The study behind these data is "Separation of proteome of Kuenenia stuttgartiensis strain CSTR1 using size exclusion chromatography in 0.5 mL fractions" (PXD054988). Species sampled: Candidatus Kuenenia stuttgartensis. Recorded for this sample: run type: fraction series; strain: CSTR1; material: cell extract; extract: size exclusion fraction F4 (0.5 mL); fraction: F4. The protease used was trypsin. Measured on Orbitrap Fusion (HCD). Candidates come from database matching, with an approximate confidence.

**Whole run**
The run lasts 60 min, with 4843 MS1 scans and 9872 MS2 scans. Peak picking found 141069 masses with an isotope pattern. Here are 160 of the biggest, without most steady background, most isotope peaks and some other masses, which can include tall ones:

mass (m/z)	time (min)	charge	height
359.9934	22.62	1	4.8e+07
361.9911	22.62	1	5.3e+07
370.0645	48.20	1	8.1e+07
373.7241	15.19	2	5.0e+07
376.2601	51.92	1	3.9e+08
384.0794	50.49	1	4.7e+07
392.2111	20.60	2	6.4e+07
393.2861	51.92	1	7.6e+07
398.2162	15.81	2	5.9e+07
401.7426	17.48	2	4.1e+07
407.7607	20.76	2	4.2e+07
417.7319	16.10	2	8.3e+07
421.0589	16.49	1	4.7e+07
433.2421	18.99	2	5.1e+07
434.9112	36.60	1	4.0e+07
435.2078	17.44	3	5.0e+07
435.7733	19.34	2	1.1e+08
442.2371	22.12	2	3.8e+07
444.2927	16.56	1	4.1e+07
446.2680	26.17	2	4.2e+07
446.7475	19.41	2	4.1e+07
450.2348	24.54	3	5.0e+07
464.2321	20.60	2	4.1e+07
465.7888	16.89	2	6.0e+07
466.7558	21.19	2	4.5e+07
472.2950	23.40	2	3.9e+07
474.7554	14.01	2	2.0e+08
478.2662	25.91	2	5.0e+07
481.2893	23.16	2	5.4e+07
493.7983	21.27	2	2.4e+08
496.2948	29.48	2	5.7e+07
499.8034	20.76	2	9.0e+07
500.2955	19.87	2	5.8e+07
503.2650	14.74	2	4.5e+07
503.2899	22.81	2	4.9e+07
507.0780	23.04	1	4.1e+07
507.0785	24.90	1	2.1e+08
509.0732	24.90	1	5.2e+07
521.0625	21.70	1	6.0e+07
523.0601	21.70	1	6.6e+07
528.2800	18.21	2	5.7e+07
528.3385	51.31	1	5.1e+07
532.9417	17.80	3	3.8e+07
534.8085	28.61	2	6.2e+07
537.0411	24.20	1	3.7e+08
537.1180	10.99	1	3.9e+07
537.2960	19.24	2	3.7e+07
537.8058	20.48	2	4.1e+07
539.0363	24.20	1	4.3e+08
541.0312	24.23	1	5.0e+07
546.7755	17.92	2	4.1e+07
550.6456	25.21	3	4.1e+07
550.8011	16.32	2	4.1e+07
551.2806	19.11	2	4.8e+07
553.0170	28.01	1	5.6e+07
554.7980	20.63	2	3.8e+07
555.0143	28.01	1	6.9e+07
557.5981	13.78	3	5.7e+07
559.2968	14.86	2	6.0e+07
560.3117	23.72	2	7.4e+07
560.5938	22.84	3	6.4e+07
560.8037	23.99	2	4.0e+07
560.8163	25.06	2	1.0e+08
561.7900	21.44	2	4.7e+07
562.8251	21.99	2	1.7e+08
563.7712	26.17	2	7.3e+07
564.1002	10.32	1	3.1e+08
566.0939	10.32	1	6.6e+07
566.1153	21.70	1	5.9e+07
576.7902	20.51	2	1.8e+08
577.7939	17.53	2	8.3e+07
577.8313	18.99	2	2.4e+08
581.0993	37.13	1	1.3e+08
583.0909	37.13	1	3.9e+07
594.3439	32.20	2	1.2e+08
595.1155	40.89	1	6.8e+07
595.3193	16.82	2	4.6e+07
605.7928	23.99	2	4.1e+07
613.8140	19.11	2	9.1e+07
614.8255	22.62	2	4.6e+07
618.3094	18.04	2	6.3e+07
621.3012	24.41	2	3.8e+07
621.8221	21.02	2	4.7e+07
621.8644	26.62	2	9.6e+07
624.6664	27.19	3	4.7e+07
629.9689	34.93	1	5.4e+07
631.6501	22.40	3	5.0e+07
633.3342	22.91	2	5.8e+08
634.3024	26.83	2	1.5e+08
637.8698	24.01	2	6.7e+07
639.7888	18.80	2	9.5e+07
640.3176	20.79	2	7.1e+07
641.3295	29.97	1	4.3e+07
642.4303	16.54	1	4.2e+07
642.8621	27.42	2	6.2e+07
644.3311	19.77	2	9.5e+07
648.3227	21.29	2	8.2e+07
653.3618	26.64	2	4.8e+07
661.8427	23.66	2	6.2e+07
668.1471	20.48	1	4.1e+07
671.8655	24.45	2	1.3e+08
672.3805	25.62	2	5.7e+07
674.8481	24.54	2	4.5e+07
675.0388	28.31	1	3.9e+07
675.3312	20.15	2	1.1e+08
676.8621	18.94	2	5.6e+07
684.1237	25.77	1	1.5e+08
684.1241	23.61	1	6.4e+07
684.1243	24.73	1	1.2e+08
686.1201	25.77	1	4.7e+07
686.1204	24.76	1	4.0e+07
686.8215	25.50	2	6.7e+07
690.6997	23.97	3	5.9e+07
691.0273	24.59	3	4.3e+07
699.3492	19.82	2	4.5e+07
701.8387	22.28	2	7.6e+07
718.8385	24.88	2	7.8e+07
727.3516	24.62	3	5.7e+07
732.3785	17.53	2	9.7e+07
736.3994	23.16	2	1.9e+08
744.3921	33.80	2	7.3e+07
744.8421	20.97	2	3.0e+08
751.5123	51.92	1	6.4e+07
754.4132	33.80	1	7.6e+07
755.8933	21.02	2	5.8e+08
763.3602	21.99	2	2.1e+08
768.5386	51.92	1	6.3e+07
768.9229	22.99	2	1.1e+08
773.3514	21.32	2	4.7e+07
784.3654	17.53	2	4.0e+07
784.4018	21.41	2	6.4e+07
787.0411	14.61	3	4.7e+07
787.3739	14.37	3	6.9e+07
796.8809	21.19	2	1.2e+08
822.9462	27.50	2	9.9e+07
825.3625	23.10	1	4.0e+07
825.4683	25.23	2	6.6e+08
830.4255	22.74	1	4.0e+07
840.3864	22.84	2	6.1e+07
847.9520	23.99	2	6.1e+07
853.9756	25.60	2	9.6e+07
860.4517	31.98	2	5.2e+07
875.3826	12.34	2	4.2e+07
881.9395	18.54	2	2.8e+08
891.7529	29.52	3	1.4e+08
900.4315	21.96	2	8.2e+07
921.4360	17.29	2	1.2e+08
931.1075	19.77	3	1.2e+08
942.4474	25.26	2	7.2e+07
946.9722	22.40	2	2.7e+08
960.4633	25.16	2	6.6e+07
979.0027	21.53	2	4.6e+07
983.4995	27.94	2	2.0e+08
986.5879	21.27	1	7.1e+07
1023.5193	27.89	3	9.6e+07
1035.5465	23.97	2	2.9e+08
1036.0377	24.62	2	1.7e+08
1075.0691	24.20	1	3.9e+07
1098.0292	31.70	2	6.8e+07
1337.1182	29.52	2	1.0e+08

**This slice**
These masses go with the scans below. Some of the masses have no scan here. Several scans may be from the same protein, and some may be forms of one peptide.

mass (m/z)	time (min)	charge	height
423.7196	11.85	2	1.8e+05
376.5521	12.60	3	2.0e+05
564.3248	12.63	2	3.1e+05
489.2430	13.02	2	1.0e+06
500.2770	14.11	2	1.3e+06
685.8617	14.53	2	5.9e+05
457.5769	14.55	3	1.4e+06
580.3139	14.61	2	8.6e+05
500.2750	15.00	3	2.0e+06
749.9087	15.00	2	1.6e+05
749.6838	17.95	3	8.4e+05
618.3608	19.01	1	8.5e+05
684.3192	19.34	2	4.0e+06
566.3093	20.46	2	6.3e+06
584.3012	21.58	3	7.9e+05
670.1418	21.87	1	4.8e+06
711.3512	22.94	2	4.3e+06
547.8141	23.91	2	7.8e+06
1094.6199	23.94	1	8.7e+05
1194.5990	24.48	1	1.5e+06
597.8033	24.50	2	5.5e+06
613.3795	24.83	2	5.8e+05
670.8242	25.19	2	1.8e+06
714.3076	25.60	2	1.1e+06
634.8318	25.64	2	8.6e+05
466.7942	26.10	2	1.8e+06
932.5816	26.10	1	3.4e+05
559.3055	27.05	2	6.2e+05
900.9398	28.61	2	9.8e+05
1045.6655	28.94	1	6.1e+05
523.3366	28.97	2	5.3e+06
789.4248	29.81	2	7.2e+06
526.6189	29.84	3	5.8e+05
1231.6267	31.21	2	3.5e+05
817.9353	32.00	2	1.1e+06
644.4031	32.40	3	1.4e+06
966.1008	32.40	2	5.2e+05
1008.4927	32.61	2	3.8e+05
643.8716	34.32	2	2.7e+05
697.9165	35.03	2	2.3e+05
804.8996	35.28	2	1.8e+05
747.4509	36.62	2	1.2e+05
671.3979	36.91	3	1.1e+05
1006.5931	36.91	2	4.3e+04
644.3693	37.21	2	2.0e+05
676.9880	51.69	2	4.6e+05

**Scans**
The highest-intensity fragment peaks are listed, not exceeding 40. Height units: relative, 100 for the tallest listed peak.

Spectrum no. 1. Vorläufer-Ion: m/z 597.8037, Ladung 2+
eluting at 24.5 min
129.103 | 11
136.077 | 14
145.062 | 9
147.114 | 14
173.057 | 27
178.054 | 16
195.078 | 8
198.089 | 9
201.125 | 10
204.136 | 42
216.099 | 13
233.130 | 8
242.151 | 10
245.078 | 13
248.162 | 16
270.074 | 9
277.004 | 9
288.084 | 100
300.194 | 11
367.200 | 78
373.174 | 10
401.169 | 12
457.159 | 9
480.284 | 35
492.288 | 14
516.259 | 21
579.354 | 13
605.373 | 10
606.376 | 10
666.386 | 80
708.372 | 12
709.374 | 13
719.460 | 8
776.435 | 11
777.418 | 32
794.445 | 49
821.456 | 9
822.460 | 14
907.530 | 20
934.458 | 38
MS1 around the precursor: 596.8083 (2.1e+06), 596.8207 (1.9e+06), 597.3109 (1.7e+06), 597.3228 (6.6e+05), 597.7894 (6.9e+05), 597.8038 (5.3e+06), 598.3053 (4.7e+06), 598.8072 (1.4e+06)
Identified fragments: y1 (147.114) | y2 (204.136) | y3 (367.200) | y4 (480.284) | y5 (579.354) | y6 (666.386) | y7 (794.445) | y8 (907.530) | b2 (173.057) | b3 (288.084) | b4 (401.169) | y1-H2O (129.103) | y7-H2O (776.435) | y7-NH3 (777.418) | b3-H2O (270.074) | a2 (145.062) | a4 (373.174) | int QS-H2O (198.089) | int QS (216.099) | int LQ (242.151) | int SVI (300.194) | imm Y (136.077)
Call: DGDLQSVIYGK
Confidence: 99%
Source protein: CBS domain-containing protein (kuste3937, Q1Q3V8, Kuenenia stuttgartiensis)

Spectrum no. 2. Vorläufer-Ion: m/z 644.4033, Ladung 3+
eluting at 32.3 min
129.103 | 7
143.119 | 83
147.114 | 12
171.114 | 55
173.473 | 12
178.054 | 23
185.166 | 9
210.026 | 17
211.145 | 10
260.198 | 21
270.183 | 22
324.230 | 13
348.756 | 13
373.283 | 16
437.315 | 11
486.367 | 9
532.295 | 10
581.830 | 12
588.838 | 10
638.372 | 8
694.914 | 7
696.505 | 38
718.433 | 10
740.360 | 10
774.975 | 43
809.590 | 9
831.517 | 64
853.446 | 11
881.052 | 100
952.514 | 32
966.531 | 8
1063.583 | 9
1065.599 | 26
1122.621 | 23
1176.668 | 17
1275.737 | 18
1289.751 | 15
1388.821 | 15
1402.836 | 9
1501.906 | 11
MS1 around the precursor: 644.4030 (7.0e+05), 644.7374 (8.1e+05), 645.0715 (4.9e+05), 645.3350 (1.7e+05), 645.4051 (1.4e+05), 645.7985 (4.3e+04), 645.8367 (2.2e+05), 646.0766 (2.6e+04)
Identified fragments: y1 (147.114) | y2 (260.198) | y3 (373.283) | y4 (486.367) | y6 (696.505) | y6++ (348.756) | y7 (809.590) | y12++ (718.433) | y13++ (774.975) | y14++ (831.517) | y15++ (881.052) | b2 (171.114) | b3 (270.183) | b10 (1122.621) | y1-H2O (129.103) | a2 (143.119) | int IP (211.145) | int IPL (324.230) | int IPLI (437.315)
Call: AVVLLRPEEDIPLIIIK
Confidence: 99%
Source protein: CBS domain-containing protein (kuste3937, Q1Q3V8, Kuenenia stuttgartiensis)

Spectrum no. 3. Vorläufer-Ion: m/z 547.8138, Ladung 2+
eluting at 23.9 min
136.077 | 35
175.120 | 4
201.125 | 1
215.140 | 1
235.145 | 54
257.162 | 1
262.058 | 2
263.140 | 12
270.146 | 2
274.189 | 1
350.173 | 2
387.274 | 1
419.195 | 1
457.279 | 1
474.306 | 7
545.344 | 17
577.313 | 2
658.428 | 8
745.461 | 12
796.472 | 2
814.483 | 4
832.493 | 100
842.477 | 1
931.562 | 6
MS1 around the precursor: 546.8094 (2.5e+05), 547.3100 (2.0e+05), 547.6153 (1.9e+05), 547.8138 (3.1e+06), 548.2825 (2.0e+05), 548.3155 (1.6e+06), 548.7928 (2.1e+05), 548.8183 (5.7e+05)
Identified fragments: y1 (175.120) | y2 (274.189) | y3 (387.274) | y4 (474.306) | y5 (545.344) | y6 (658.428) | y7 (745.461) | y8 (832.493) | y9 (931.562) | b2 (263.140) | b3 (350.173) | y2-NH3 (257.162) | y4-NH3 (457.279) | y8-H2O (814.483) | b4-H2O (419.195) | a2 (235.145) | int SL (201.125) | imm Y (136.077)
Call: YVSSLASIVR
Confidence: 99%
Source protein: CBS domain-containing protein (kuste3937, Q1Q3V8, Kuenenia stuttgartiensis)

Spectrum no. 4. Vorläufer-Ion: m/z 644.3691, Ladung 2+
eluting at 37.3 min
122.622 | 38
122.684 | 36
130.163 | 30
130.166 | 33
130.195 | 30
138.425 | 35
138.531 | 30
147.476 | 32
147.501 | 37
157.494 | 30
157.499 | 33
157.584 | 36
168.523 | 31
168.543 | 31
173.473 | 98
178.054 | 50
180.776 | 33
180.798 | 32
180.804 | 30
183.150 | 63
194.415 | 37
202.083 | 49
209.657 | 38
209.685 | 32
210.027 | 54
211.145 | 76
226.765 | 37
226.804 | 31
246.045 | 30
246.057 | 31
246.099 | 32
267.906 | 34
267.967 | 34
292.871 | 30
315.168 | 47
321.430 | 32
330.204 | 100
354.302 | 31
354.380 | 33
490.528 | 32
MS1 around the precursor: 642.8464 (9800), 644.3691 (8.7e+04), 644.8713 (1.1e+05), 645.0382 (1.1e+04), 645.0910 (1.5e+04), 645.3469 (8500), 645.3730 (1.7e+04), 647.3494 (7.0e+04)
Identified fragments: nothing assigned
Call: no peptide assigned

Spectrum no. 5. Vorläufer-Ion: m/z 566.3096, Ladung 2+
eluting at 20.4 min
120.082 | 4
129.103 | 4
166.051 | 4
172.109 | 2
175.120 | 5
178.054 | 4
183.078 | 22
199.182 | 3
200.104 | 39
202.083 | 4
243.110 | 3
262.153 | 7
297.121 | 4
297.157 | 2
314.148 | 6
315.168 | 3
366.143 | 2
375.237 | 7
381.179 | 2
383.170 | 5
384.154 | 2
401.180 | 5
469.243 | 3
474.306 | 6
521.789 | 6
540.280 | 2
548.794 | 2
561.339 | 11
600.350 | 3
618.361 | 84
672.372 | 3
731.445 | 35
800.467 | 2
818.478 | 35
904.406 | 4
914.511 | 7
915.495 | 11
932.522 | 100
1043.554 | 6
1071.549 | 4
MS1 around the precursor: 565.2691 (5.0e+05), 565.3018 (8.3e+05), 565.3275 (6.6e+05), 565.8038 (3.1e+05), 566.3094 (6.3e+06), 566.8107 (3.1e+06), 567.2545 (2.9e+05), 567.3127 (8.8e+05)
Identified fragments: y1 (175.120) | y2 (262.153) | y3 (375.237) | y4 (474.306) | y5 (561.339) | y6 (618.361) | y7 (731.445) | y8 (818.478) | y9 (932.522) | b2 (200.104) | b3 (314.148) | b4 (401.180) | y6-H2O (600.350) | y8-H2O (800.467) | y9-H2O (914.511) | y9-NH3 (915.495) | y10-NH3 (1043.554) | y10-H2O++ (521.789) | b2-NH3 (183.078) | b3-NH3 (297.121) | b4-H2O (383.170) | b4-NH3 (384.154) | a2 (172.109) | int NS (202.083) | int QN (243.110) | int NSL-H2O (297.157) | int NSL (315.168)
Call: AQNSLGSVLSR
Confidence: 99%
Source protein: CBS domain-containing protein (kuste3937, Q1Q3V8, Kuenenia stuttgartiensis)

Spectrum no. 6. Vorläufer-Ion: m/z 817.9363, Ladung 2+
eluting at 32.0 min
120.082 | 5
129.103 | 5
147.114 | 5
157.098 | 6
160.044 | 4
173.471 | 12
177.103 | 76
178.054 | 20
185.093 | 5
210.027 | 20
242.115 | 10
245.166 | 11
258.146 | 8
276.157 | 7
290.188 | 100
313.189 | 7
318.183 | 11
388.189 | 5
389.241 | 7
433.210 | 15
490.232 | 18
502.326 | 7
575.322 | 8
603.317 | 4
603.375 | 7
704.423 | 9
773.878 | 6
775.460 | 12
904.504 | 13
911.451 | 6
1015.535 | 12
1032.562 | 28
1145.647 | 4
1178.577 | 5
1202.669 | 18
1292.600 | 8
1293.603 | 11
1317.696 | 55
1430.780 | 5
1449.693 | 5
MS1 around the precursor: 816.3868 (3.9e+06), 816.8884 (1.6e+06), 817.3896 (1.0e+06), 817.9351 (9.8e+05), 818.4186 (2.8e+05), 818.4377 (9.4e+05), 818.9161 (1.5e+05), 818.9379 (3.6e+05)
Identified fragments: y1 (147.114) | y2 (276.157) | y3 (389.241) | y4 (502.326) | y5 (603.375) | y6 (704.423) | y7 (775.460) | y8 (904.504) | y9 (1032.562) | y10 (1145.647) | y11 (1202.669) | y12 (1317.696) | y13 (1430.780) | b2 (318.183) | b3 (433.210) | b4 (490.232) | b5 (603.317) | y1-H2O (129.103) | y2-H2O (258.146) | y9-NH3 (1015.535) | a1 (177.103) | a2 (290.188) | a5 (575.322) | imm F (120.082)
Call: [Carbamidomethyl]-FIDGIQEATTLIEK
Confidence: 85%
Alternatives: anything else 15%
Source protein: CBS domain-containing protein (kuste3937, Q1Q3V8, Kuenenia stuttgartiensis)

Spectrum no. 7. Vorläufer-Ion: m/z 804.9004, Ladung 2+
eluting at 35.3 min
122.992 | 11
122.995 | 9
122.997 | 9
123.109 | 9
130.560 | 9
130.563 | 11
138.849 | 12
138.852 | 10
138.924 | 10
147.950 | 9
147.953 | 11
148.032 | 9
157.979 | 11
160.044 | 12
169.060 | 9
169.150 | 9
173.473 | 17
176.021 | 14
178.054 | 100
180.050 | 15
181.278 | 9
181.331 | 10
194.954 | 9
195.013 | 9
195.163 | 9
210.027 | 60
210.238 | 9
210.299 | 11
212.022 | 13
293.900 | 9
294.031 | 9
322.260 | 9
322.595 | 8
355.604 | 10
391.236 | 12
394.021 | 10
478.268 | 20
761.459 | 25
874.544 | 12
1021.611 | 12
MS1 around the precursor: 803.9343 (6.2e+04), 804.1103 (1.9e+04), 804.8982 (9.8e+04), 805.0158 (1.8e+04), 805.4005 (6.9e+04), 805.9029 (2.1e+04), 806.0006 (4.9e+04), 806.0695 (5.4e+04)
Identified fragments: y3 (391.236) | y4 (478.268) | y7 (761.459) | y8 (874.544) | y9 (1021.611)
Call: DNNDEFLGLISPFK
Confidence: 90%
Source protein: CBS domain-containing protein (kuste3937, Q1Q3V8, Kuenenia stuttgartiensis)

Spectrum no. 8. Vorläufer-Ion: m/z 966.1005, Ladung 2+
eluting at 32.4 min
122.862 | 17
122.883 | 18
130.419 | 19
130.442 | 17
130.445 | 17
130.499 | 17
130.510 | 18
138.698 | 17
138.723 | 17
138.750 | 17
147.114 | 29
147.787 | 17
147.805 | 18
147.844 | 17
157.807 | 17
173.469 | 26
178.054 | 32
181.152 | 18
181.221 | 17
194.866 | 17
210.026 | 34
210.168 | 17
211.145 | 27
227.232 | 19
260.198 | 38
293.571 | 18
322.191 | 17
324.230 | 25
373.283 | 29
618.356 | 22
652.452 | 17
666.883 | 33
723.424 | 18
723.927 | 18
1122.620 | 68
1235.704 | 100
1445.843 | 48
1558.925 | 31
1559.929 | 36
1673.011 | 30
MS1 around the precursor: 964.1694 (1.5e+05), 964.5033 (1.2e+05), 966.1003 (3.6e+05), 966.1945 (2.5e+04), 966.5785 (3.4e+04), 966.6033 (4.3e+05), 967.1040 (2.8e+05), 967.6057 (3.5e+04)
The same neutral mass as scan 2, at another charge and at about the same time. Shared peaks include scan 2's b10, y1, y2 and y3.
Identified fragments: y1 (147.114) | y2 (260.198) | y3 (373.283) | b6 (652.452) | b10 (1122.620) | b11 (1235.704) | b11++ (618.356) | b12++ (666.883) | b13 (1445.843) | b13++ (723.424) | b14 (1558.925) | int IP (211.145) | int IPL (324.230) | b13++ iso1 (723.927) | b14 iso1 (1559.929)
Call: AVVLLRPEEDIPLIIIK
Confidence: 99%
Source protein: CBS domain-containing protein (kuste3937, Q1Q3V8, Kuenenia stuttgartiensis)

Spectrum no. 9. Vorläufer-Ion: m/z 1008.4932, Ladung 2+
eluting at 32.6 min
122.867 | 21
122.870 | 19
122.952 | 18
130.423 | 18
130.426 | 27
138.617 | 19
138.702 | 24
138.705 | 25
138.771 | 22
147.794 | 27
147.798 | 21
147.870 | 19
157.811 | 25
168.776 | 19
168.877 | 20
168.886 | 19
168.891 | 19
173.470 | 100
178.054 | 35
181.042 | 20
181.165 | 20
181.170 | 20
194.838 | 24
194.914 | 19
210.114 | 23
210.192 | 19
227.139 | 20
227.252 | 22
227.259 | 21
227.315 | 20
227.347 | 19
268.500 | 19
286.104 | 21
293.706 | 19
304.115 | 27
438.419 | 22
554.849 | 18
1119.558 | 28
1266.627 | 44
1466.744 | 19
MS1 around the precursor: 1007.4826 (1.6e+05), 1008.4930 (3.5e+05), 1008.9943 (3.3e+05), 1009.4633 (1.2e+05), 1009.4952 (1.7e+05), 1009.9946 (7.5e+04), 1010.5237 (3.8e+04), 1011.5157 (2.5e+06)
Identified fragments: y10 (1119.558) | y11 (1266.627) | y13 (1466.744) | b3 (304.115) | b3-H2O (286.104)
Call: SSEVFSLFDSSEQEALLK
Confidence: 60%
Alternatives: anything else 40%
Source protein: Magnesium transporter MgtE (mgt, Q1Q0G4, Kuenenia stuttgartiensis), if the peptide is right

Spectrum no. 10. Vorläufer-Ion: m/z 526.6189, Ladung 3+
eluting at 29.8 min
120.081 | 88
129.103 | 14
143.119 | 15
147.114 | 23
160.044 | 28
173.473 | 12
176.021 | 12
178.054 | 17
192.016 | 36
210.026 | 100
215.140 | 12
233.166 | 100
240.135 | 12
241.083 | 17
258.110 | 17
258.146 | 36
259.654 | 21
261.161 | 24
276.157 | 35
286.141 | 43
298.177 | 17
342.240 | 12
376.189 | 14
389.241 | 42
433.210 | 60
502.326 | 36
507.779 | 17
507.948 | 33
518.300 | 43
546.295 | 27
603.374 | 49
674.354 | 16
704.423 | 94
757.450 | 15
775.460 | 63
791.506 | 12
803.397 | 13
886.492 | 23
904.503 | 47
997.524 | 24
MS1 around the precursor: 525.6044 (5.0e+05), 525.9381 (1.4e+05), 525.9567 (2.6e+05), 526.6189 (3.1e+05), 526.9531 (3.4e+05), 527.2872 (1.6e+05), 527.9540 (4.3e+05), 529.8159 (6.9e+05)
Against scan 6, this peptide measures about 57.02 Da lighter. Shared peaks include that scan's y1, y2, y3, y4, y5, y6, y7 and y8. Moved by the same mass: that scan's b2 to 261.161, b3 to 376.189, b4 to 433.210, b5 to 546.295.
Identified fragments: y1 (147.114) | y2 (276.157) | y3 (389.241) | y4 (502.326) | y5 (603.374) | y6 (704.423) | y7 (775.460) | y8 (904.503) | b2 (261.161) | b3 (376.189) | b4 (433.210) | b5 (546.295) | b6 (674.354) | b7 (803.397) | y1-H2O (129.103) | y2-H2O (258.146) | y7-H2O (757.450) | y8-H2O (886.492) | y9-H2O++ (507.779) | a2 (233.166) | a5 (518.300) | int TL (215.140) | int QE (258.110) | int IDG (286.141) | imm F (120.081)
Call: FIDGIQEATTLIEK
Confidence: 99%
Source protein: CBS domain-containing protein (kuste3937, Q1Q3V8, Kuenenia stuttgartiensis)

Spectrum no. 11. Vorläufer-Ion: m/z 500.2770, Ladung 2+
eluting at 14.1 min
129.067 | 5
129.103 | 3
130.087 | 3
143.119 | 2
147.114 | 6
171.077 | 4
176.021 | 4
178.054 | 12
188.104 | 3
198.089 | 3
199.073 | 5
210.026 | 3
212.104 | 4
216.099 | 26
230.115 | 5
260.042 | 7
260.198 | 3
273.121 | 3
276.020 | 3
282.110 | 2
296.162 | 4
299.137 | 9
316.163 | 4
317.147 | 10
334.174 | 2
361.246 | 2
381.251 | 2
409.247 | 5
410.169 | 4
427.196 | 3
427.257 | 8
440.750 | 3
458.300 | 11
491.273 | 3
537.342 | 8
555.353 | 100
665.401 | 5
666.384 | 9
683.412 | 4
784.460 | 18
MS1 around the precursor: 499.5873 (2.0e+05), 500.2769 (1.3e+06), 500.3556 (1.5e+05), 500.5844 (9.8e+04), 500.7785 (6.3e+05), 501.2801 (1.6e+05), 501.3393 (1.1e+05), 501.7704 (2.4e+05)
Identified fragments: y1 (147.114) | y2 (260.198) | y3 (361.246) | y4 (458.300) | y5 (555.353) | y6 (683.412) | y7 (784.460) | b2 (216.099) | b3 (317.147) | y1-H2O (129.103) | y1-NH3 (130.087) | y5-H2O (537.342) | y6-H2O (665.401) | y6-NH3 (666.384) | y8-H2O++ (440.750) | b2-H2O (198.089) | b2-NH3 (199.073) | b3-H2O (299.137) | b4-H2O (427.196) | a2 (188.104) | parent-H2O++ (491.273) | int TQ-H2O (212.104) | int TQ (230.115) | int PPT (296.162) | int PPTI (409.247)
Call: TNTQPPTIK
Confidence: 99%
Source protein: CBS domain-containing protein (kuste3937, Q1Q3V8, Kuenenia stuttgartiensis)

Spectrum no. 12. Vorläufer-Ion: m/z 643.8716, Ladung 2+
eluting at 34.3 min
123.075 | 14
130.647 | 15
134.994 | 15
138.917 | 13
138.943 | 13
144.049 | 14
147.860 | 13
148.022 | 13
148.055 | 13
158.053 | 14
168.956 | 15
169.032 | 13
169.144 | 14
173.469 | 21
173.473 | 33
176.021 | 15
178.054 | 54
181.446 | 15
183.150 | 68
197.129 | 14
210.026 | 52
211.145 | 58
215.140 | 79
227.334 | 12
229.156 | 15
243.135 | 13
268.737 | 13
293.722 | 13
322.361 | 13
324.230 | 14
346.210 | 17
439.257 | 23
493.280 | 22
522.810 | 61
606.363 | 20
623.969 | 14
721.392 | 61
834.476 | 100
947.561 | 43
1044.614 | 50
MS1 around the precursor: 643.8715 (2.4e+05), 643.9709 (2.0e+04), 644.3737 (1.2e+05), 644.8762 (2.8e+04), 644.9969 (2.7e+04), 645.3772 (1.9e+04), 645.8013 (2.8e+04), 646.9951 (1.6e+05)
Identified fragments: y3 (346.210) | y4 (493.280) | y5 (606.363) | y6 (721.392) | y7 (834.476) | y8 (947.561) | y9 (1044.614) | y9++ (522.810) | b2 (243.135) | a2 (215.140) | int LP-CO (183.150) | int LP (211.145) | int LPL (324.230) | int PLID (439.257)
Call: ELPLIDLFAQK
Confidence: 99%
Source protein: Uncharacterized protein (KsCSTR_40360, Q1Q7P1, Kuenenia stuttgartiensis)

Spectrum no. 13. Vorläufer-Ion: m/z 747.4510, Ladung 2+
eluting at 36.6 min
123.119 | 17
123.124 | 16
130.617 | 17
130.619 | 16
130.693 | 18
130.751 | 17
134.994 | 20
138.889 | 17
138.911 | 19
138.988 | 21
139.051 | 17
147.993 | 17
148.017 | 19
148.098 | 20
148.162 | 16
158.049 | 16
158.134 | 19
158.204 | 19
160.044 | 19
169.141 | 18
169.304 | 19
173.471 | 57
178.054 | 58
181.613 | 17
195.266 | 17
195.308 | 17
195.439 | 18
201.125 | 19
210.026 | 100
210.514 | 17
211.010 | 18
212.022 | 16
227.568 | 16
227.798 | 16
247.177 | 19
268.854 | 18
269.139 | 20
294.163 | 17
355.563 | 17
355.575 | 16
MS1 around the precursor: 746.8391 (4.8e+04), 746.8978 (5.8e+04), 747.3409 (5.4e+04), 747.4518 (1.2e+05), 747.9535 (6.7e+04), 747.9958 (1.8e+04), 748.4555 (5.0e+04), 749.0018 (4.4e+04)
Identified fragments: a2 (201.125)
Call: DILQGIIKDPGLLV
Confidence: 55%
Alternatives: anything else 45%
Source protein: CBS domain-containing protein (kuste3937, Q1Q3V8, Kuenenia stuttgartiensis), if the peptide is right

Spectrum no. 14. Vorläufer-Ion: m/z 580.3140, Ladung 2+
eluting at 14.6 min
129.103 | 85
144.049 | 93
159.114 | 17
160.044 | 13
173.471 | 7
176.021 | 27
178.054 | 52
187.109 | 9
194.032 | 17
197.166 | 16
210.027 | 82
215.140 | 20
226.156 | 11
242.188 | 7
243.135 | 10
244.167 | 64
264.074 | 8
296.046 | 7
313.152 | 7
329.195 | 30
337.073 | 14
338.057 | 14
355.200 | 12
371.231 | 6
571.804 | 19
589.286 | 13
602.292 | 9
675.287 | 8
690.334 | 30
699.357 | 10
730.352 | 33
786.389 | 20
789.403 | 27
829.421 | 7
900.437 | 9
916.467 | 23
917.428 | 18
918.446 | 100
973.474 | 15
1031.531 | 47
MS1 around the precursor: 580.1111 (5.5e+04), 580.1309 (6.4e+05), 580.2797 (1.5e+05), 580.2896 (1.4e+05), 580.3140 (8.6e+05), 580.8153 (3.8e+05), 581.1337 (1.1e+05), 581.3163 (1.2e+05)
Identified fragments: y2 (244.167) | y5 (589.286) | y6 (690.334) | y7 (789.403) | y8 (918.446) | y9 (1031.531) | b2 (242.188) | b3 (371.231) | b8 (916.467) | y1-H2O (129.103) | y2-H2O (226.156) | y3-H2O (355.200) | y8-H2O (900.437) | parent-NH3++ (571.804)
Call: KIEVTSEEPK
Confidence: 99%
Source protein: CBS domain-containing protein (kuste3937, Q1Q3V8, Kuenenia stuttgartiensis)
Further peaks fit a co-eluting peptide: SVGSVGAGTDPGR, charge 2, m/z 580.29; its peaks: b2 (187.109) | y3 (329.195) | y6 (602.292) | y8 (730.352) | y9 (829.421) | y11 (973.474)

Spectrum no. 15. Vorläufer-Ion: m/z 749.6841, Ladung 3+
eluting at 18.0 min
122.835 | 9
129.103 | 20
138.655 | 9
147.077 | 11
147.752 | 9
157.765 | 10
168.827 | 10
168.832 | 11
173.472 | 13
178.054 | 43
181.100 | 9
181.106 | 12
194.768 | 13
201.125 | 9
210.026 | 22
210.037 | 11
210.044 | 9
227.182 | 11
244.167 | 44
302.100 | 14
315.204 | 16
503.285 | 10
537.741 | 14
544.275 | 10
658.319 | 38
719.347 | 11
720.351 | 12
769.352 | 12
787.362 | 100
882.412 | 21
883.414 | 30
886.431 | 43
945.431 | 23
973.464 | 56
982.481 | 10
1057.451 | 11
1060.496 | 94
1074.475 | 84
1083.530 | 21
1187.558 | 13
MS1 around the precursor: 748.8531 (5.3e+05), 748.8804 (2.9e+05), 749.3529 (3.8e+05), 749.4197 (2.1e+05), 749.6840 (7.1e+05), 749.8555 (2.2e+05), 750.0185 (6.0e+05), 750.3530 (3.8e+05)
Identified fragments: y2 (244.167) | y3 (315.204) | y5 (544.275) | y6 (658.319) | y7 (787.362) | y8 (886.431) | y9 (973.464) | y10 (1060.496) | b9 (945.431) | b10 (1074.475) | b10++ (537.741) | b11 (1187.558) | y1-H2O (129.103) | y7-H2O (769.352) | b10-NH3 (1057.451) | int IS (201.125)
Call: AKEANNTSEEISSVENNDAPK
Confidence: 99%
Source protein: Putative VacJ lipoprotein (vacJ, Q1Q2A2, Kuenenia stuttgartiensis)

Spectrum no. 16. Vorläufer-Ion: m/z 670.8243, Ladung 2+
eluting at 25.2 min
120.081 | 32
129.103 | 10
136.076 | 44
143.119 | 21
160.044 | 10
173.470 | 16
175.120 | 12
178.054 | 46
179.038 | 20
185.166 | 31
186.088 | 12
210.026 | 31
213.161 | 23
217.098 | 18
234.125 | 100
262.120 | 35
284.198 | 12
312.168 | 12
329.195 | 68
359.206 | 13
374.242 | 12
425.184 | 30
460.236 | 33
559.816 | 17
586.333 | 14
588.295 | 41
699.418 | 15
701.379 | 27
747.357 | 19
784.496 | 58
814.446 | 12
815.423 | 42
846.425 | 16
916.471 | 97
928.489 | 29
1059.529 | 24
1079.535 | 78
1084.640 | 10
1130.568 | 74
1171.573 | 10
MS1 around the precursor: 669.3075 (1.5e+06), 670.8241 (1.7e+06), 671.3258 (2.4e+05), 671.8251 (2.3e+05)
Identified fragments: y1 (175.120) | y3 (329.195) | y4 (460.236) | y5 (588.295) | y6 (701.379) | y7 (815.423) | y8 (916.471) | y9 (1079.535) | b2 (262.120) | b3 (425.184) | y3-NH3 (312.168) | a2 (234.125) | imm F (120.081) | imm Y (136.076)
Call: NFYTNLQMPGR
Confidence: 99%
Source protein: Putative VacJ lipoprotein (vacJ, Q1Q2A2, Kuenenia stuttgartiensis)

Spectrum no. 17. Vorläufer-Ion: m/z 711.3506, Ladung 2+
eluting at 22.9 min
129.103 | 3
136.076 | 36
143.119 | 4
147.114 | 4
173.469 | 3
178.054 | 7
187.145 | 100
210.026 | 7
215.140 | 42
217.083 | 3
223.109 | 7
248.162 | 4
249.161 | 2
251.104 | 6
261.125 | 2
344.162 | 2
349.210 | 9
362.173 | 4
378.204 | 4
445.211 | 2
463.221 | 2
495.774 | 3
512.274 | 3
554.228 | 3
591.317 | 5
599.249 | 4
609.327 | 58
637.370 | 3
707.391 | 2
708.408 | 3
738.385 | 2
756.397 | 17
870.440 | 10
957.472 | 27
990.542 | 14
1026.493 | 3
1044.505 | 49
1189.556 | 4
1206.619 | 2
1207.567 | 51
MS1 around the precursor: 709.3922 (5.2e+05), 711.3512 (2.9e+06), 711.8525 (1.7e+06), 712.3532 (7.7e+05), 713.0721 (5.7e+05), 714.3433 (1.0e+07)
Identified fragments: y1 (147.114) | y2 (248.162) | y3 (349.210) | y4 (512.274) | y5 (609.327) | y6 (756.397) | y7 (870.440) | y8 (957.472) | y9 (1044.505) | y10 (1207.567) | b2 (215.140) | b3 (378.204) | y1-H2O (129.103) | y5-H2O (591.317) | y6-H2O (738.385) | y9-H2O (1026.493) | y10-H2O (1189.556) | a2 (187.145) | int YS-CO (223.109) | int YS (251.104) | int PY (261.125) | int PYT-H2O (344.162) | int PYT (362.173) | int PYTT (463.221) | imm Y (136.076)
Call: TLYSSNFPYTTK
Confidence: 99%
Source protein: CBS domain-containing protein (kuste3937, Q1Q3V8, Kuenenia stuttgartiensis)
Further peaks fit a co-eluting peptide: LTDTPNAAYSLVR, charge 2, m/z 710.88; its peaks: y5 (637.370) | y6 (708.408) | y9 (990.542) | y11 (1206.619)

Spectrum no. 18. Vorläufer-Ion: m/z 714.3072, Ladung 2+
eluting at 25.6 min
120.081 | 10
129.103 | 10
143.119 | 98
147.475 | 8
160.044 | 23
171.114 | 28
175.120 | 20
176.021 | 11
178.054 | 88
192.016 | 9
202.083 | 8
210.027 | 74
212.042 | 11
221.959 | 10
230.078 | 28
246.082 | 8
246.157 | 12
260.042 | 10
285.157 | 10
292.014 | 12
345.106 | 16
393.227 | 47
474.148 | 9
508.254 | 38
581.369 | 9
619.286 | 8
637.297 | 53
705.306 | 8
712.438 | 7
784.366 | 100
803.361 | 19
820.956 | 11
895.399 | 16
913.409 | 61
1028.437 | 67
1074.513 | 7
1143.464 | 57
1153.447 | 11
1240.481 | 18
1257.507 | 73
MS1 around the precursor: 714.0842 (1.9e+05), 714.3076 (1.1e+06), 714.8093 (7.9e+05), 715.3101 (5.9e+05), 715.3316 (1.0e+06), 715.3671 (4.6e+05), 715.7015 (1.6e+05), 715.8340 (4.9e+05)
Identified fragments: y1 (175.120) | y2 (246.157) | y3 (393.227) | y4 (508.254) | y5 (637.297) | y6 (784.366) | y7 (913.409) | y8 (1028.437) | y9 (1143.464) | y10 (1257.507) | b2 (171.114) | b3 (285.157) | y5-H2O (619.286) | y7-H2O (895.399) | y10-NH3 (1240.481) | a2 (143.119) | parent-H2O++ (705.306) | int ND-CO (202.083) | int ND (230.078) | int NDD (345.106) | int NDDE (474.148) | imm F (120.081)
Call: GINDDEFEDFAR
Confidence: 99%
Source protein: GTP 3',8-cyclase (MoaA, Q1PWN1, Kuenenia stuttgartiensis)

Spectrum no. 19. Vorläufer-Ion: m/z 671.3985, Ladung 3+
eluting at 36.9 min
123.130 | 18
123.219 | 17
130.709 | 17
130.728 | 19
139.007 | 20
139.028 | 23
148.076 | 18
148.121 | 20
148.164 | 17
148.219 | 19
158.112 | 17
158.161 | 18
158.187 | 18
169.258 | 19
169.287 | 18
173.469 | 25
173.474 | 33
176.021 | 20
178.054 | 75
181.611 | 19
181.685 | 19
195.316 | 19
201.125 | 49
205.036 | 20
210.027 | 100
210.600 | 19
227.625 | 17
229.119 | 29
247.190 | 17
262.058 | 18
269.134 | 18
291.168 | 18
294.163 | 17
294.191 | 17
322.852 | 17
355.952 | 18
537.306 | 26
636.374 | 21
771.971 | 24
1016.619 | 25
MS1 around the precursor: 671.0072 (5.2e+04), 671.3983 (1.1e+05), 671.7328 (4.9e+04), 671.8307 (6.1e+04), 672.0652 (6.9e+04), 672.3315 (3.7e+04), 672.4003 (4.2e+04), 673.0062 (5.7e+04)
Identified fragments: y3 (291.168) | y5 (537.306) | y6 (636.374) | y10 (1016.619) | y15++ (771.971) | b2 (229.119) | a2 (201.125)
Call: DILQGIIKDPGLLVFVSGK
Confidence: 90%
Source protein: CBS domain-containing protein (kuste3937, Q1Q3V8, Kuenenia stuttgartiensis)

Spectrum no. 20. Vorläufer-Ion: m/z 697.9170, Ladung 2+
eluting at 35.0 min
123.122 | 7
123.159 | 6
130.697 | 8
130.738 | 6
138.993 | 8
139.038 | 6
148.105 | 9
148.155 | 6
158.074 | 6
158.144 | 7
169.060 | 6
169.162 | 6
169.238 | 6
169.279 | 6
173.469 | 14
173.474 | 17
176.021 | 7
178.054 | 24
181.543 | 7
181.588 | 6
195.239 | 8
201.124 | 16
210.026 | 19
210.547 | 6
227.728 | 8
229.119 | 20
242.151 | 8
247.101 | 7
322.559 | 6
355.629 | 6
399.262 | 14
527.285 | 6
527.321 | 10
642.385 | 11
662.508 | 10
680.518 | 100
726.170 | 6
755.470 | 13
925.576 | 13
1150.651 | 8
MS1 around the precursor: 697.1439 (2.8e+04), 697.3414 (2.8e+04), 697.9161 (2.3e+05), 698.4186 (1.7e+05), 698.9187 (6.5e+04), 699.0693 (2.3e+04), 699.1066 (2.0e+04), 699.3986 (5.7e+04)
Identified fragments: y4 (399.262) | y6 (642.385) | y7 (755.470) | y9 (925.576) | y10++ (527.321) | b2 (229.119) | b5 (527.285) | b11 (1150.651) | a2 (201.124)
Call: DILQGIIKDPGLL
Confidence: 99%
Source protein: CBS domain-containing protein (kuste3937, Q1Q3V8, Kuenenia stuttgartiensis)

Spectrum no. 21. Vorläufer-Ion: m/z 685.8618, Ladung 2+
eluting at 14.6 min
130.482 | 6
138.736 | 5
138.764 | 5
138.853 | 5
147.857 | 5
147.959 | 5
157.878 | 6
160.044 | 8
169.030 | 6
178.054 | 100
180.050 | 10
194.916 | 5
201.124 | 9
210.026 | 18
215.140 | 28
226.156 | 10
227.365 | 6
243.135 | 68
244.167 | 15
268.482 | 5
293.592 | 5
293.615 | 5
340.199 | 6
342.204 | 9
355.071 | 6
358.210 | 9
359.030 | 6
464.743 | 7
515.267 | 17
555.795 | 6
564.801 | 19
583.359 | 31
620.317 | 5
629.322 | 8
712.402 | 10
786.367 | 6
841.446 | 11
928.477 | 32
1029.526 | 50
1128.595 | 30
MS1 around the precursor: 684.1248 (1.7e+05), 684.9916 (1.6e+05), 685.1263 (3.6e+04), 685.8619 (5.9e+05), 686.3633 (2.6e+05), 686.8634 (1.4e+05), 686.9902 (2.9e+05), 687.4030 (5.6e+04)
Identified fragments: y2 (244.167) | y3 (358.210) | y5 (583.359) | y6 (712.402) | y7 (841.446) | y8 (928.477) | y8++ (464.743) | y9 (1029.526) | y9++ (515.267) | y10 (1128.595) | y10++ (564.801) | y11++ (629.322) | b2 (243.135) | b3 (342.204) | y2-H2O (226.156) | y3-H2O (340.199) | y10-H2O++ (555.795) | y11-H2O++ (620.317) | a2 (215.140) | int VT (201.124)
Call: IEVTSEEPKNPK
Confidence: 99%
Source protein: CBS domain-containing protein (kuste3937, Q1Q3V8, Kuenenia stuttgartiensis)

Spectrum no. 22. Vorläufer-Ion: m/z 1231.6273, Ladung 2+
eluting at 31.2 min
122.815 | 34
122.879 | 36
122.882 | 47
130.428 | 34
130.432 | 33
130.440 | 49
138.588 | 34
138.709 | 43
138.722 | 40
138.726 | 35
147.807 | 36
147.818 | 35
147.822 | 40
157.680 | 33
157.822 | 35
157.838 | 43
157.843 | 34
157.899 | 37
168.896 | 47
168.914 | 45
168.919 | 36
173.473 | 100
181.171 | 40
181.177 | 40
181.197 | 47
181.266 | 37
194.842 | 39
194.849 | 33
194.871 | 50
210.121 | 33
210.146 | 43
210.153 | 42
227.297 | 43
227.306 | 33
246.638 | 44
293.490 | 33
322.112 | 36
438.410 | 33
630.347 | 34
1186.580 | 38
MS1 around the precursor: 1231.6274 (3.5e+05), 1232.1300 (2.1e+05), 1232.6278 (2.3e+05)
Identified fragments: y6 (630.347) | y11 (1186.580)
Call: GQTAEVTVYLITPEGC[Carbamidomethyl]LPISGEK
Confidence: 60%
Alternatives: anything else 40%
Source protein: Reelin domain-containing protein (KSMBR1_0851, A0A2C9CCD9, Kuenenia stuttgartiensis), if the peptide is right

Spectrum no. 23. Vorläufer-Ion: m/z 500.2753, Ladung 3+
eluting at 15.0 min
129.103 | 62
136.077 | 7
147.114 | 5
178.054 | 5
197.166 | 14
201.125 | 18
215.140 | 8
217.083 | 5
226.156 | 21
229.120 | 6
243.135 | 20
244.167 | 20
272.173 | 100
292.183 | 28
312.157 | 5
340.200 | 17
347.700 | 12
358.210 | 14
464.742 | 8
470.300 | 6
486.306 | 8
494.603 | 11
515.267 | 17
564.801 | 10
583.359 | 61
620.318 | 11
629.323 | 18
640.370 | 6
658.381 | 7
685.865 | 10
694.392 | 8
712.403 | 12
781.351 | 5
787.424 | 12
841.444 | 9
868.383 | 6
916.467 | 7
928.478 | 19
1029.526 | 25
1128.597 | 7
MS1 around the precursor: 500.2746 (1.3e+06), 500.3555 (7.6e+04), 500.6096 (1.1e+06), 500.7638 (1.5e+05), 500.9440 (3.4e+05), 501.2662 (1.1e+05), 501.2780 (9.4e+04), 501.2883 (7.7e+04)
Against scan 21, the neutral mass is about 128.10 Da heavier. Recurring here: that scan's y7, y8, y8++, y9, y9++, y10, y10++ and y11++. Moved by the same mass: that scan's b3 to 470.300 (b4 here).
Identified fragments: y1 (147.114) | y2 (244.167) | y3 (358.210) | y4 (486.306) | y5 (583.359) | y5++ (292.183) | y6 (712.403) | y7 (841.444) | y8 (928.478) | y8++ (464.742) | y9 (1029.526) | y9++ (515.267) | y10 (1128.597) | y10++ (564.801) | y11++ (629.323) | y12++ (685.865) | b4 (470.300) | b6 (658.381) | b7 (787.424) | b8 (916.467) | y1-H2O (129.103) | y2-H2O (226.156) | y3-H2O (340.200) | y6-H2O (694.392) | y6-H2O++ (347.700) | y11-H2O++ (620.318) | b6-H2O (640.370) | parent-NH3+++ (494.603) | int VT (201.125) | int IE-CO (215.140) | int SE (217.083) | int EV (229.120) | int IE (243.135)
Call: KIEVTSEEPKNPK
Confidence: 99%
Source protein: CBS domain-containing protein (kuste3937, Q1Q3V8, Kuenenia stuttgartiensis)

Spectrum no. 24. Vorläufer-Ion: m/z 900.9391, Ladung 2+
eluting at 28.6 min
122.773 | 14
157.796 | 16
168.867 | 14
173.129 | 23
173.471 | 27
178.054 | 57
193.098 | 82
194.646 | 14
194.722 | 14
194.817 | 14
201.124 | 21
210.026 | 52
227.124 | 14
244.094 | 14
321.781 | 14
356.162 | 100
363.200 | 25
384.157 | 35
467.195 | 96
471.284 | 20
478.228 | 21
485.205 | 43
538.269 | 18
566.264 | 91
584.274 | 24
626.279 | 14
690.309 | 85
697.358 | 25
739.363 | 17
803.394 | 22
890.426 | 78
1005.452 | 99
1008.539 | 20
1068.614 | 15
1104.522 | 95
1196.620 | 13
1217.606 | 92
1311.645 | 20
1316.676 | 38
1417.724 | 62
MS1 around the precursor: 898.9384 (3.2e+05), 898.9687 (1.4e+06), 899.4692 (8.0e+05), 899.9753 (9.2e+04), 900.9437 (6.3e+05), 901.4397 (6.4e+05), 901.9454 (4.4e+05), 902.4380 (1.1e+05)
Identified fragments: y3 (363.200) | y4 (478.228) | y6 (690.309) | y7 (803.394) | y8 (890.426) | y9 (1005.452) | y10 (1104.522) | y11 (1217.606) | y12 (1316.676) | y13 (1417.724) | b2 (384.157) | b3 (485.205) | b4 (584.274) | b5 (697.358) | b3-H2O (467.195) | b4-H2O (566.264) | a1 (193.098) | a2 (356.162) | int TV-CO (173.129) | int TV (201.124)
Call: [Carbamidomethyl]-YYTVLVDSLPDDTSR
Confidence: 70%
Alternatives: anything else 30%
Source protein: CBS domain-containing protein (kuste3937, Q1Q3V8, Kuenenia stuttgartiensis), if the peptide is right

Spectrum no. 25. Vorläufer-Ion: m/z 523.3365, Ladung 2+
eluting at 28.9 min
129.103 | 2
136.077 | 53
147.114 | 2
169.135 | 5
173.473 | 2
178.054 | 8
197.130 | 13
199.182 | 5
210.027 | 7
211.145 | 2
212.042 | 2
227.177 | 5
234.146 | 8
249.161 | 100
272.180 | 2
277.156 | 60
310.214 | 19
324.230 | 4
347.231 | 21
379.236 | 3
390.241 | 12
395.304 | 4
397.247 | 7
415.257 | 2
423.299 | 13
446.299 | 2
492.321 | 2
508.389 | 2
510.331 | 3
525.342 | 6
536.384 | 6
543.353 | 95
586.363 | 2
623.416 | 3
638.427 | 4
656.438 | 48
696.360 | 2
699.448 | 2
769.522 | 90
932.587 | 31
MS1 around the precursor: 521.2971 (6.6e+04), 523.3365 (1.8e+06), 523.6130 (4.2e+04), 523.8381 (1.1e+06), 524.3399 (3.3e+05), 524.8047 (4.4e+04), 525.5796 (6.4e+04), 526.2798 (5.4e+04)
Identified fragments: y1 (147.114) | y2 (234.146) | y3 (347.231) | y4 (446.299) | y5 (543.353) | y5++ (272.180) | y6 (656.438) | y7 (769.522) | y8 (932.587) | b2 (277.156) | b3 (390.241) | b6 (699.448) | y1-H2O (129.103) | y5-H2O (525.342) | y6-H2O (638.427) | a2 (249.161) | int PV-CO (169.135) | int PV (197.130) | int IL-CO (199.182) | int LP (211.145) | int IL (227.177) | int LPV (310.214) | int ILP (324.230) | int PVLS (397.247) | int ILPV (423.299) | imm Y (136.077)
Call: IYILPVLSK
Confidence: 99%
Source protein: CBS domain-containing protein (kuste3937, Q1Q3V8, Kuenenia stuttgartiensis)

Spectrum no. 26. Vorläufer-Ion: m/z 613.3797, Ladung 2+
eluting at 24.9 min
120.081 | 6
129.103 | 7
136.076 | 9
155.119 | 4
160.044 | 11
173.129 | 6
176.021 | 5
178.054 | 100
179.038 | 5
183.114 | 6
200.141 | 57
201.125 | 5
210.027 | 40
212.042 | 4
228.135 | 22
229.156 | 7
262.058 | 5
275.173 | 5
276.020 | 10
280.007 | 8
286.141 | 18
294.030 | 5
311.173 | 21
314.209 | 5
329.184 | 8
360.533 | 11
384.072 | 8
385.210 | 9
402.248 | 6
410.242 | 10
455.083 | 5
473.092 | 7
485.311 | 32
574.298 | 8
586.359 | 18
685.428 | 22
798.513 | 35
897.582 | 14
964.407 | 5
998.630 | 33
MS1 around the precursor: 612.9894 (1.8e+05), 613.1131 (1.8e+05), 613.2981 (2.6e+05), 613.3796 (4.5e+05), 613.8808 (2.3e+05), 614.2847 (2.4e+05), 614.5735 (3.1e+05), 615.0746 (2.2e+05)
Identified fragments: y3 (275.173) | y5 (485.311) | y6 (586.359) | y7 (685.428) | y8 (798.513) | y9 (897.582) | y10 (998.630) | b2 (228.135) | b3 (329.184) | y1-H2O (129.103) | b3-H2O (311.173) | b4-H2O (410.242) | a2 (200.141) | int TV-CO (173.129) | int TV-H2O (183.114) | int TV (201.125) | int ITV (314.209)
Call: NITVIVTPIAGK
Confidence: 99%
Source protein: CBS domain-containing protein (kuste3937, Q1Q3V8, Kuenenia stuttgartiensis)

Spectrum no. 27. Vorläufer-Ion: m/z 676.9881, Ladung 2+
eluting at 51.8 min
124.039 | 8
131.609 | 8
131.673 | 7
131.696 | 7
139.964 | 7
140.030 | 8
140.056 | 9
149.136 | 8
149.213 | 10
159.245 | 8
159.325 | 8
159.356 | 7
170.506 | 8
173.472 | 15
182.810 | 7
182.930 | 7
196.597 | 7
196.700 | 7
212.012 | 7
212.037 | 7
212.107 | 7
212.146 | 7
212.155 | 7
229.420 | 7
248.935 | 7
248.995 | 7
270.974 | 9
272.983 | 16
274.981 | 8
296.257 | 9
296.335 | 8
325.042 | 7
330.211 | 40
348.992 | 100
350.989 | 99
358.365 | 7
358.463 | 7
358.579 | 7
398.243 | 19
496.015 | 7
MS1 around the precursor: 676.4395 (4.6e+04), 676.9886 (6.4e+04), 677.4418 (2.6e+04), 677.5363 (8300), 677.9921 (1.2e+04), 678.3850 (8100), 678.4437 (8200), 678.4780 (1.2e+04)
Identified fragments: nothing assigned
Call: unknown

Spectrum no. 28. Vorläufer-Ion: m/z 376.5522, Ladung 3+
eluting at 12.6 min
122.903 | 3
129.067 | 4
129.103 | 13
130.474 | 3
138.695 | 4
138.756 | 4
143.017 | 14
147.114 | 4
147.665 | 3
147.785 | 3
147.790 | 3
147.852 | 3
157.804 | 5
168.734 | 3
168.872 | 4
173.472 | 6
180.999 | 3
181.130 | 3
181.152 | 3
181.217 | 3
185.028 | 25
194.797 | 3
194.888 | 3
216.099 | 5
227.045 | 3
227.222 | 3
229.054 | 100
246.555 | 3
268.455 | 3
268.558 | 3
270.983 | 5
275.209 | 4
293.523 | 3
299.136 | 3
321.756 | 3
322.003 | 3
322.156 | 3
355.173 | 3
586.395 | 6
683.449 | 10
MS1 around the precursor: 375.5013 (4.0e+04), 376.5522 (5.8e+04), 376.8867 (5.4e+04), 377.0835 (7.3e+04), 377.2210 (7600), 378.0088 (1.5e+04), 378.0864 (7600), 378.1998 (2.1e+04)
Against scan 11, this peptide measures about 128.10 Da heavier. Shared peaks include that scan's b2 and y1. Moved by the same mass: scan 11's y4 to 586.395 (y5 here), y5 to 683.449 (y6 here).
Identified fragments: y1 (147.114) | y2 (275.209) | y5 (586.395) | y6 (683.449) | b2 (216.099) | y1-H2O (129.103) | b3-H2O (299.136)
Call: TNTQPPTIKK
Confidence: 90%
Source protein: CBS domain-containing protein (kuste3937, Q1Q3V8, Kuenenia stuttgartiensis)

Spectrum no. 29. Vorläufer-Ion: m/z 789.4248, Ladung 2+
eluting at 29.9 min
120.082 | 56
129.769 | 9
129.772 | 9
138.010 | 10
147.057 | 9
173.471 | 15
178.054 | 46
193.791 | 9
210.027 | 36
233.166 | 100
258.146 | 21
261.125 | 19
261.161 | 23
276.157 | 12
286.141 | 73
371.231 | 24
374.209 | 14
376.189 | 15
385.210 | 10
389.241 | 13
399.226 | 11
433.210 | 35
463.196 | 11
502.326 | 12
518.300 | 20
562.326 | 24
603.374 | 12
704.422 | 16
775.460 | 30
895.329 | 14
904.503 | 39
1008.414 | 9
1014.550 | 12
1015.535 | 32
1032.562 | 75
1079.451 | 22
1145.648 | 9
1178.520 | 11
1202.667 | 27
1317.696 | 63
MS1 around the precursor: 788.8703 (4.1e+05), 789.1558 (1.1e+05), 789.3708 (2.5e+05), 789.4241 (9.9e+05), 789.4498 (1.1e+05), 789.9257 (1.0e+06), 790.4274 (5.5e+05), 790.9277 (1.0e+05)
The same neutral mass as scan 10, in a different charge state and at about the same time. The peaks in common include that scan's b4, y2, y3, y4, y5, y6, y7 and y8.
Identified fragments: y2 (276.157) | y3 (389.241) | y4 (502.326) | y5 (603.374) | y6 (704.422) | y7 (775.460) | y8 (904.503) | y9 (1032.562) | y10 (1145.648) | y11 (1202.667) | y12 (1317.696) | b2 (261.161) | b3 (376.189) | b4 (433.210) | y2-H2O (258.146) | y3-H2O (371.231) | y9-H2O (1014.550) | y9-NH3 (1015.535) | a2 (233.166) | int IDG (286.141) | int IDGI (399.226) | imm F (120.082)
Call: FIDGIQEATTLIEK
Confidence: 99%
Source protein: CBS domain-containing protein (kuste3937, Q1Q3V8, Kuenenia stuttgartiensis)

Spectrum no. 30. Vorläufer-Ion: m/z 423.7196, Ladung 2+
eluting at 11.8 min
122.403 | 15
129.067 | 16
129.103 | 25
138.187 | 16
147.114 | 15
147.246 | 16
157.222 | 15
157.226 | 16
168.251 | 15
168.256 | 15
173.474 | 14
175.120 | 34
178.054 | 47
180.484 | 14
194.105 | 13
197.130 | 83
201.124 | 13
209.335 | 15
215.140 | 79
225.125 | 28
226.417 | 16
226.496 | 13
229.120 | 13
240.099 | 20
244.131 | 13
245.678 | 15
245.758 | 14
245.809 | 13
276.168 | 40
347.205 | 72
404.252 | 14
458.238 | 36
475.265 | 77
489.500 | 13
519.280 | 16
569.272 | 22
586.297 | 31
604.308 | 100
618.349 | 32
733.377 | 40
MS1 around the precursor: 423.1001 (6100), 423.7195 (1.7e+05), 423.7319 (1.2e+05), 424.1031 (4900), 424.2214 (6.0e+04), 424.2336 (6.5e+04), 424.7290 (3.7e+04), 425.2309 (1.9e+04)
Identified fragments: y1 (175.120) | y2 (276.168) | y3 (347.205) | y4 (475.265) | y5 (604.308) | y4-NH3 (458.238) | y5-H2O (586.297) | b2-H2O (225.125) | a2 (215.140)
Call: ELEQATR
Confidence: 98%
Source protein: CBS domain-containing protein (kuste3937, Q1Q3V8, Kuenenia stuttgartiensis)

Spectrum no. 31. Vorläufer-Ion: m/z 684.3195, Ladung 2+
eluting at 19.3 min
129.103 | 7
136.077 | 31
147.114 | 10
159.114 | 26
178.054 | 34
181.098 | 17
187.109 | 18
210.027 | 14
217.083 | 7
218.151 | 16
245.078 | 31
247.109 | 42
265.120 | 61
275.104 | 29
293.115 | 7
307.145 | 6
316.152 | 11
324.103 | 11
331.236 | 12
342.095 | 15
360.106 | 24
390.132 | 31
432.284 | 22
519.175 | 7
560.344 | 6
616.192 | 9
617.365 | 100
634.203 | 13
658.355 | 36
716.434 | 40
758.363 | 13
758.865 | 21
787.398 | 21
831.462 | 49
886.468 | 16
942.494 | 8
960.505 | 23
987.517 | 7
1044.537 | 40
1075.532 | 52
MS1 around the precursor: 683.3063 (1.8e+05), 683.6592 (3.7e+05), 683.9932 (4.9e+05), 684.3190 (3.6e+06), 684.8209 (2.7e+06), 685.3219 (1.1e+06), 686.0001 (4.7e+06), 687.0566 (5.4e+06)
Identified fragments: y1 (147.114) | y2 (218.151) | y3 (331.236) | y4 (432.284) | y5 (560.344) | y6 (617.365) | y7 (716.434) | y8 (831.462) | y9 (960.505) | y10 (1075.532) | b2 (293.115) | y1-H2O (129.103) | y9-H2O (942.494) | b2-H2O (275.104) | b3-H2O (390.132) | b4-H2O (519.175) | b5-H2O (634.203) | a2 (265.120) | int DE-CO (217.083) | int DE (245.078) | int DED-H2O (342.095) | int DED (360.106) | imm Y (136.077)
Call: EYDEDVGQTLAK
Confidence: 99%
Source protein: Putative VacJ lipoprotein (vacJ, Q1Q2A2, Kuenenia stuttgartiensis)

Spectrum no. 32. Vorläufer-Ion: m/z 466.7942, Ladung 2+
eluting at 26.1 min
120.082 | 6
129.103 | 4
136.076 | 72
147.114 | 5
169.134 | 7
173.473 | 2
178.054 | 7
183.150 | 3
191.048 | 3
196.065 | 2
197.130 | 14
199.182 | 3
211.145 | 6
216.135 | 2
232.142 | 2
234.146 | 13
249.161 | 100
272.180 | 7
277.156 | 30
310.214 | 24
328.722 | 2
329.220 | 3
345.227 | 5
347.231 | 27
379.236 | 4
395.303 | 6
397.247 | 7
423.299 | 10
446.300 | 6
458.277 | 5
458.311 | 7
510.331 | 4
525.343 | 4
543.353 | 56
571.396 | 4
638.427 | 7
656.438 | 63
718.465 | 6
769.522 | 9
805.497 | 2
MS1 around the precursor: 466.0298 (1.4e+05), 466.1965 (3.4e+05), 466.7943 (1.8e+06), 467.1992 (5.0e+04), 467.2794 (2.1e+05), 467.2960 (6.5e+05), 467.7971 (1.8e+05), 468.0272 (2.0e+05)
Compared with scan 25, the neutral mass is about 113.08 Da lighter. The peaks in common include that scan's y1, y2, y3, y4, y5, y5++, y6 and y7. Shifted by that mass: scan 25's b3 to 277.156 (b2 here).
Identified fragments: y1 (147.114) | y2 (234.146) | y3 (347.231) | y4 (446.300) | y5 (543.353) | y5++ (272.180) | y6 (656.438) | y6++ (328.722) | y7 (769.522) | b2 (277.156) | y1-H2O (129.103) | y2-H2O (216.135) | y3-H2O (329.220) | y5-H2O (525.343) | y6-H2O (638.427) | a2 (249.161) | int PV-CO (169.134) | int LP-CO (183.150) | int PV (197.130) | int LP (211.145) | int LPV (310.214) | int PVLS (397.247) | int ILPV (423.299) | imm Y (136.076)
Call: YILPVLSK
Confidence: 99%
Source protein: CBS domain-containing protein (kuste3937, Q1Q3V8, Kuenenia stuttgartiensis)

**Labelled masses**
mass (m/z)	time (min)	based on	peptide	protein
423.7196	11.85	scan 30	ELEQATR	CBS domain-containing protein (Q1Q3V8)
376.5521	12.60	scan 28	TNTQPPTIKK	CBS domain-containing protein (Q1Q3V8)
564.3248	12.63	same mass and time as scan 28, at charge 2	TNTQPPTIKK	CBS domain-containing protein (Q1Q3V8)
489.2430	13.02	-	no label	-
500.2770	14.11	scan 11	TNTQPPTIK	CBS domain-containing protein (Q1Q3V8)
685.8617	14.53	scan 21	IEVTSEEPKNPK	CBS domain-containing protein (Q1Q3V8)
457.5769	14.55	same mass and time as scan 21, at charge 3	IEVTSEEPKNPK	CBS domain-containing protein (Q1Q3V8)
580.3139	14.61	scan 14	KIEVTSEEPK	CBS domain-containing protein (Q1Q3V8)
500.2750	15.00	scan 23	KIEVTSEEPKNPK	CBS domain-containing protein (Q1Q3V8)
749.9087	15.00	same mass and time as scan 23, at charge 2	KIEVTSEEPKNPK	CBS domain-containing protein (Q1Q3V8)
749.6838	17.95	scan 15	AKEANNTSEEISSVENNDAPK	vacJ
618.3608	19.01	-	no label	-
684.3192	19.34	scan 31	EYDEDVGQTLAK	vacJ
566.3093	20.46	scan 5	AQNSLGSVLSR	CBS domain-containing protein (Q1Q3V8)
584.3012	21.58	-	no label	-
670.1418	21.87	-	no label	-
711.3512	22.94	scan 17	TLYSSNFPYTTK	CBS domain-containing protein (Q1Q3V8)
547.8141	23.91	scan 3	YVSSLASIVR	CBS domain-containing protein (Q1Q3V8)
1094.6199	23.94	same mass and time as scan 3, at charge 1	YVSSLASIVR	CBS domain-containing protein (Q1Q3V8)
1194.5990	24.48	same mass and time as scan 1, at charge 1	DGDLQSVIYGK	CBS domain-containing protein (Q1Q3V8)
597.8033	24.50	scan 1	DGDLQSVIYGK	CBS domain-containing protein (Q1Q3V8)
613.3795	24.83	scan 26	NITVIVTPIAGK	CBS domain-containing protein (Q1Q3V8)
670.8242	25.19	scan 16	NFYTNLQMPGR	vacJ
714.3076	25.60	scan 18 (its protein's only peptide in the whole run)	GINDDEFEDFAR	MoaA (rests on one peptide)
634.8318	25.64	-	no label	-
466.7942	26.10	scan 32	YILPVLSK	CBS domain-containing protein (Q1Q3V8)
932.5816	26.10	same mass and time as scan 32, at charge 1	YILPVLSK	CBS domain-containing protein (Q1Q3V8)
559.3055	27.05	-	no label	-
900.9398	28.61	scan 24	[Carbamidomethyl]-YYTVLVDSLPDDTSR (uncertain)	CBS domain-containing protein (Q1Q3V8), if the peptide is right
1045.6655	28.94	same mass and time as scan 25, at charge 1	IYILPVLSK	CBS domain-containing protein (Q1Q3V8)
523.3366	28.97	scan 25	IYILPVLSK	CBS domain-containing protein (Q1Q3V8)
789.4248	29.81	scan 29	FIDGIQEATTLIEK	CBS domain-containing protein (Q1Q3V8)
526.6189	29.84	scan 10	FIDGIQEATTLIEK	CBS domain-containing protein (Q1Q3V8)
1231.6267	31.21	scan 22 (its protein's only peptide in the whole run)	GQTAEVTVYLITPEGC[Carbamidomethyl]LPISGEK (uncertain)	Reelin domain-containing protein (A0A2C9CCD9), if the peptide is right (rests on one peptide)
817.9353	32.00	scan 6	[Carbamidomethyl]-FIDGIQEATTLIEK	CBS domain-containing protein (Q1Q3V8)
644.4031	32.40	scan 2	AVVLLRPEEDIPLIIIK	CBS domain-containing protein (Q1Q3V8)
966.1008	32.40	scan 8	AVVLLRPEEDIPLIIIK	CBS domain-containing protein (Q1Q3V8)
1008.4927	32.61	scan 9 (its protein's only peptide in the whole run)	SSEVFSLFDSSEQEALLK (uncertain)	mgt, if the peptide is right (rests on one peptide)
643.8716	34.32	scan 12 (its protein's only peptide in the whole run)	ELPLIDLFAQK	Uncharacterized protein (Q1Q7P1) (rests on one peptide)
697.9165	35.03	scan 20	DILQGIIKDPGLL	CBS domain-containing protein (Q1Q3V8)
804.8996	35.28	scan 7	DNNDEFLGLISPFK	CBS domain-containing protein (Q1Q3V8)
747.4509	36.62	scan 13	DILQGIIKDPGLLV (uncertain)	CBS domain-containing protein (Q1Q3V8), if the peptide is right
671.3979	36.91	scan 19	DILQGIIKDPGLLVFVSGK	CBS domain-containing protein (Q1Q3V8)
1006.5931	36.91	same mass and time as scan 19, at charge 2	DILQGIIKDPGLLVFVSGK	CBS domain-containing protein (Q1Q3V8)
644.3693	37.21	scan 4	no label	-
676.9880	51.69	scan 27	no label	-

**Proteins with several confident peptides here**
- Scans 1, 2, 3, 5, 6, 7, 8, 10, 11, 14, 17, 19, 20, 21, 23, 25, 26, 28, 29, 30 and 32: 18 peptides of CBS domain-containing protein (kuste3937, Q1Q3V8, Kuenenia stuttgartiensis). These scans cover residues 4-23, 26-36, 48-73, 102-140, 278-294, 304-310, 327-339, 346-357 and 368-381 of its 396 residues. Scans 13 and 24 may belong here too.
- Scans 15, 16 and 31: 3 peptides of Putative VacJ lipoprotein (vacJ, Q1Q2A2, Kuenenia stuttgartiensis). These scans cover residues 72-92, 179-189 and 232-243 of its 338 residues.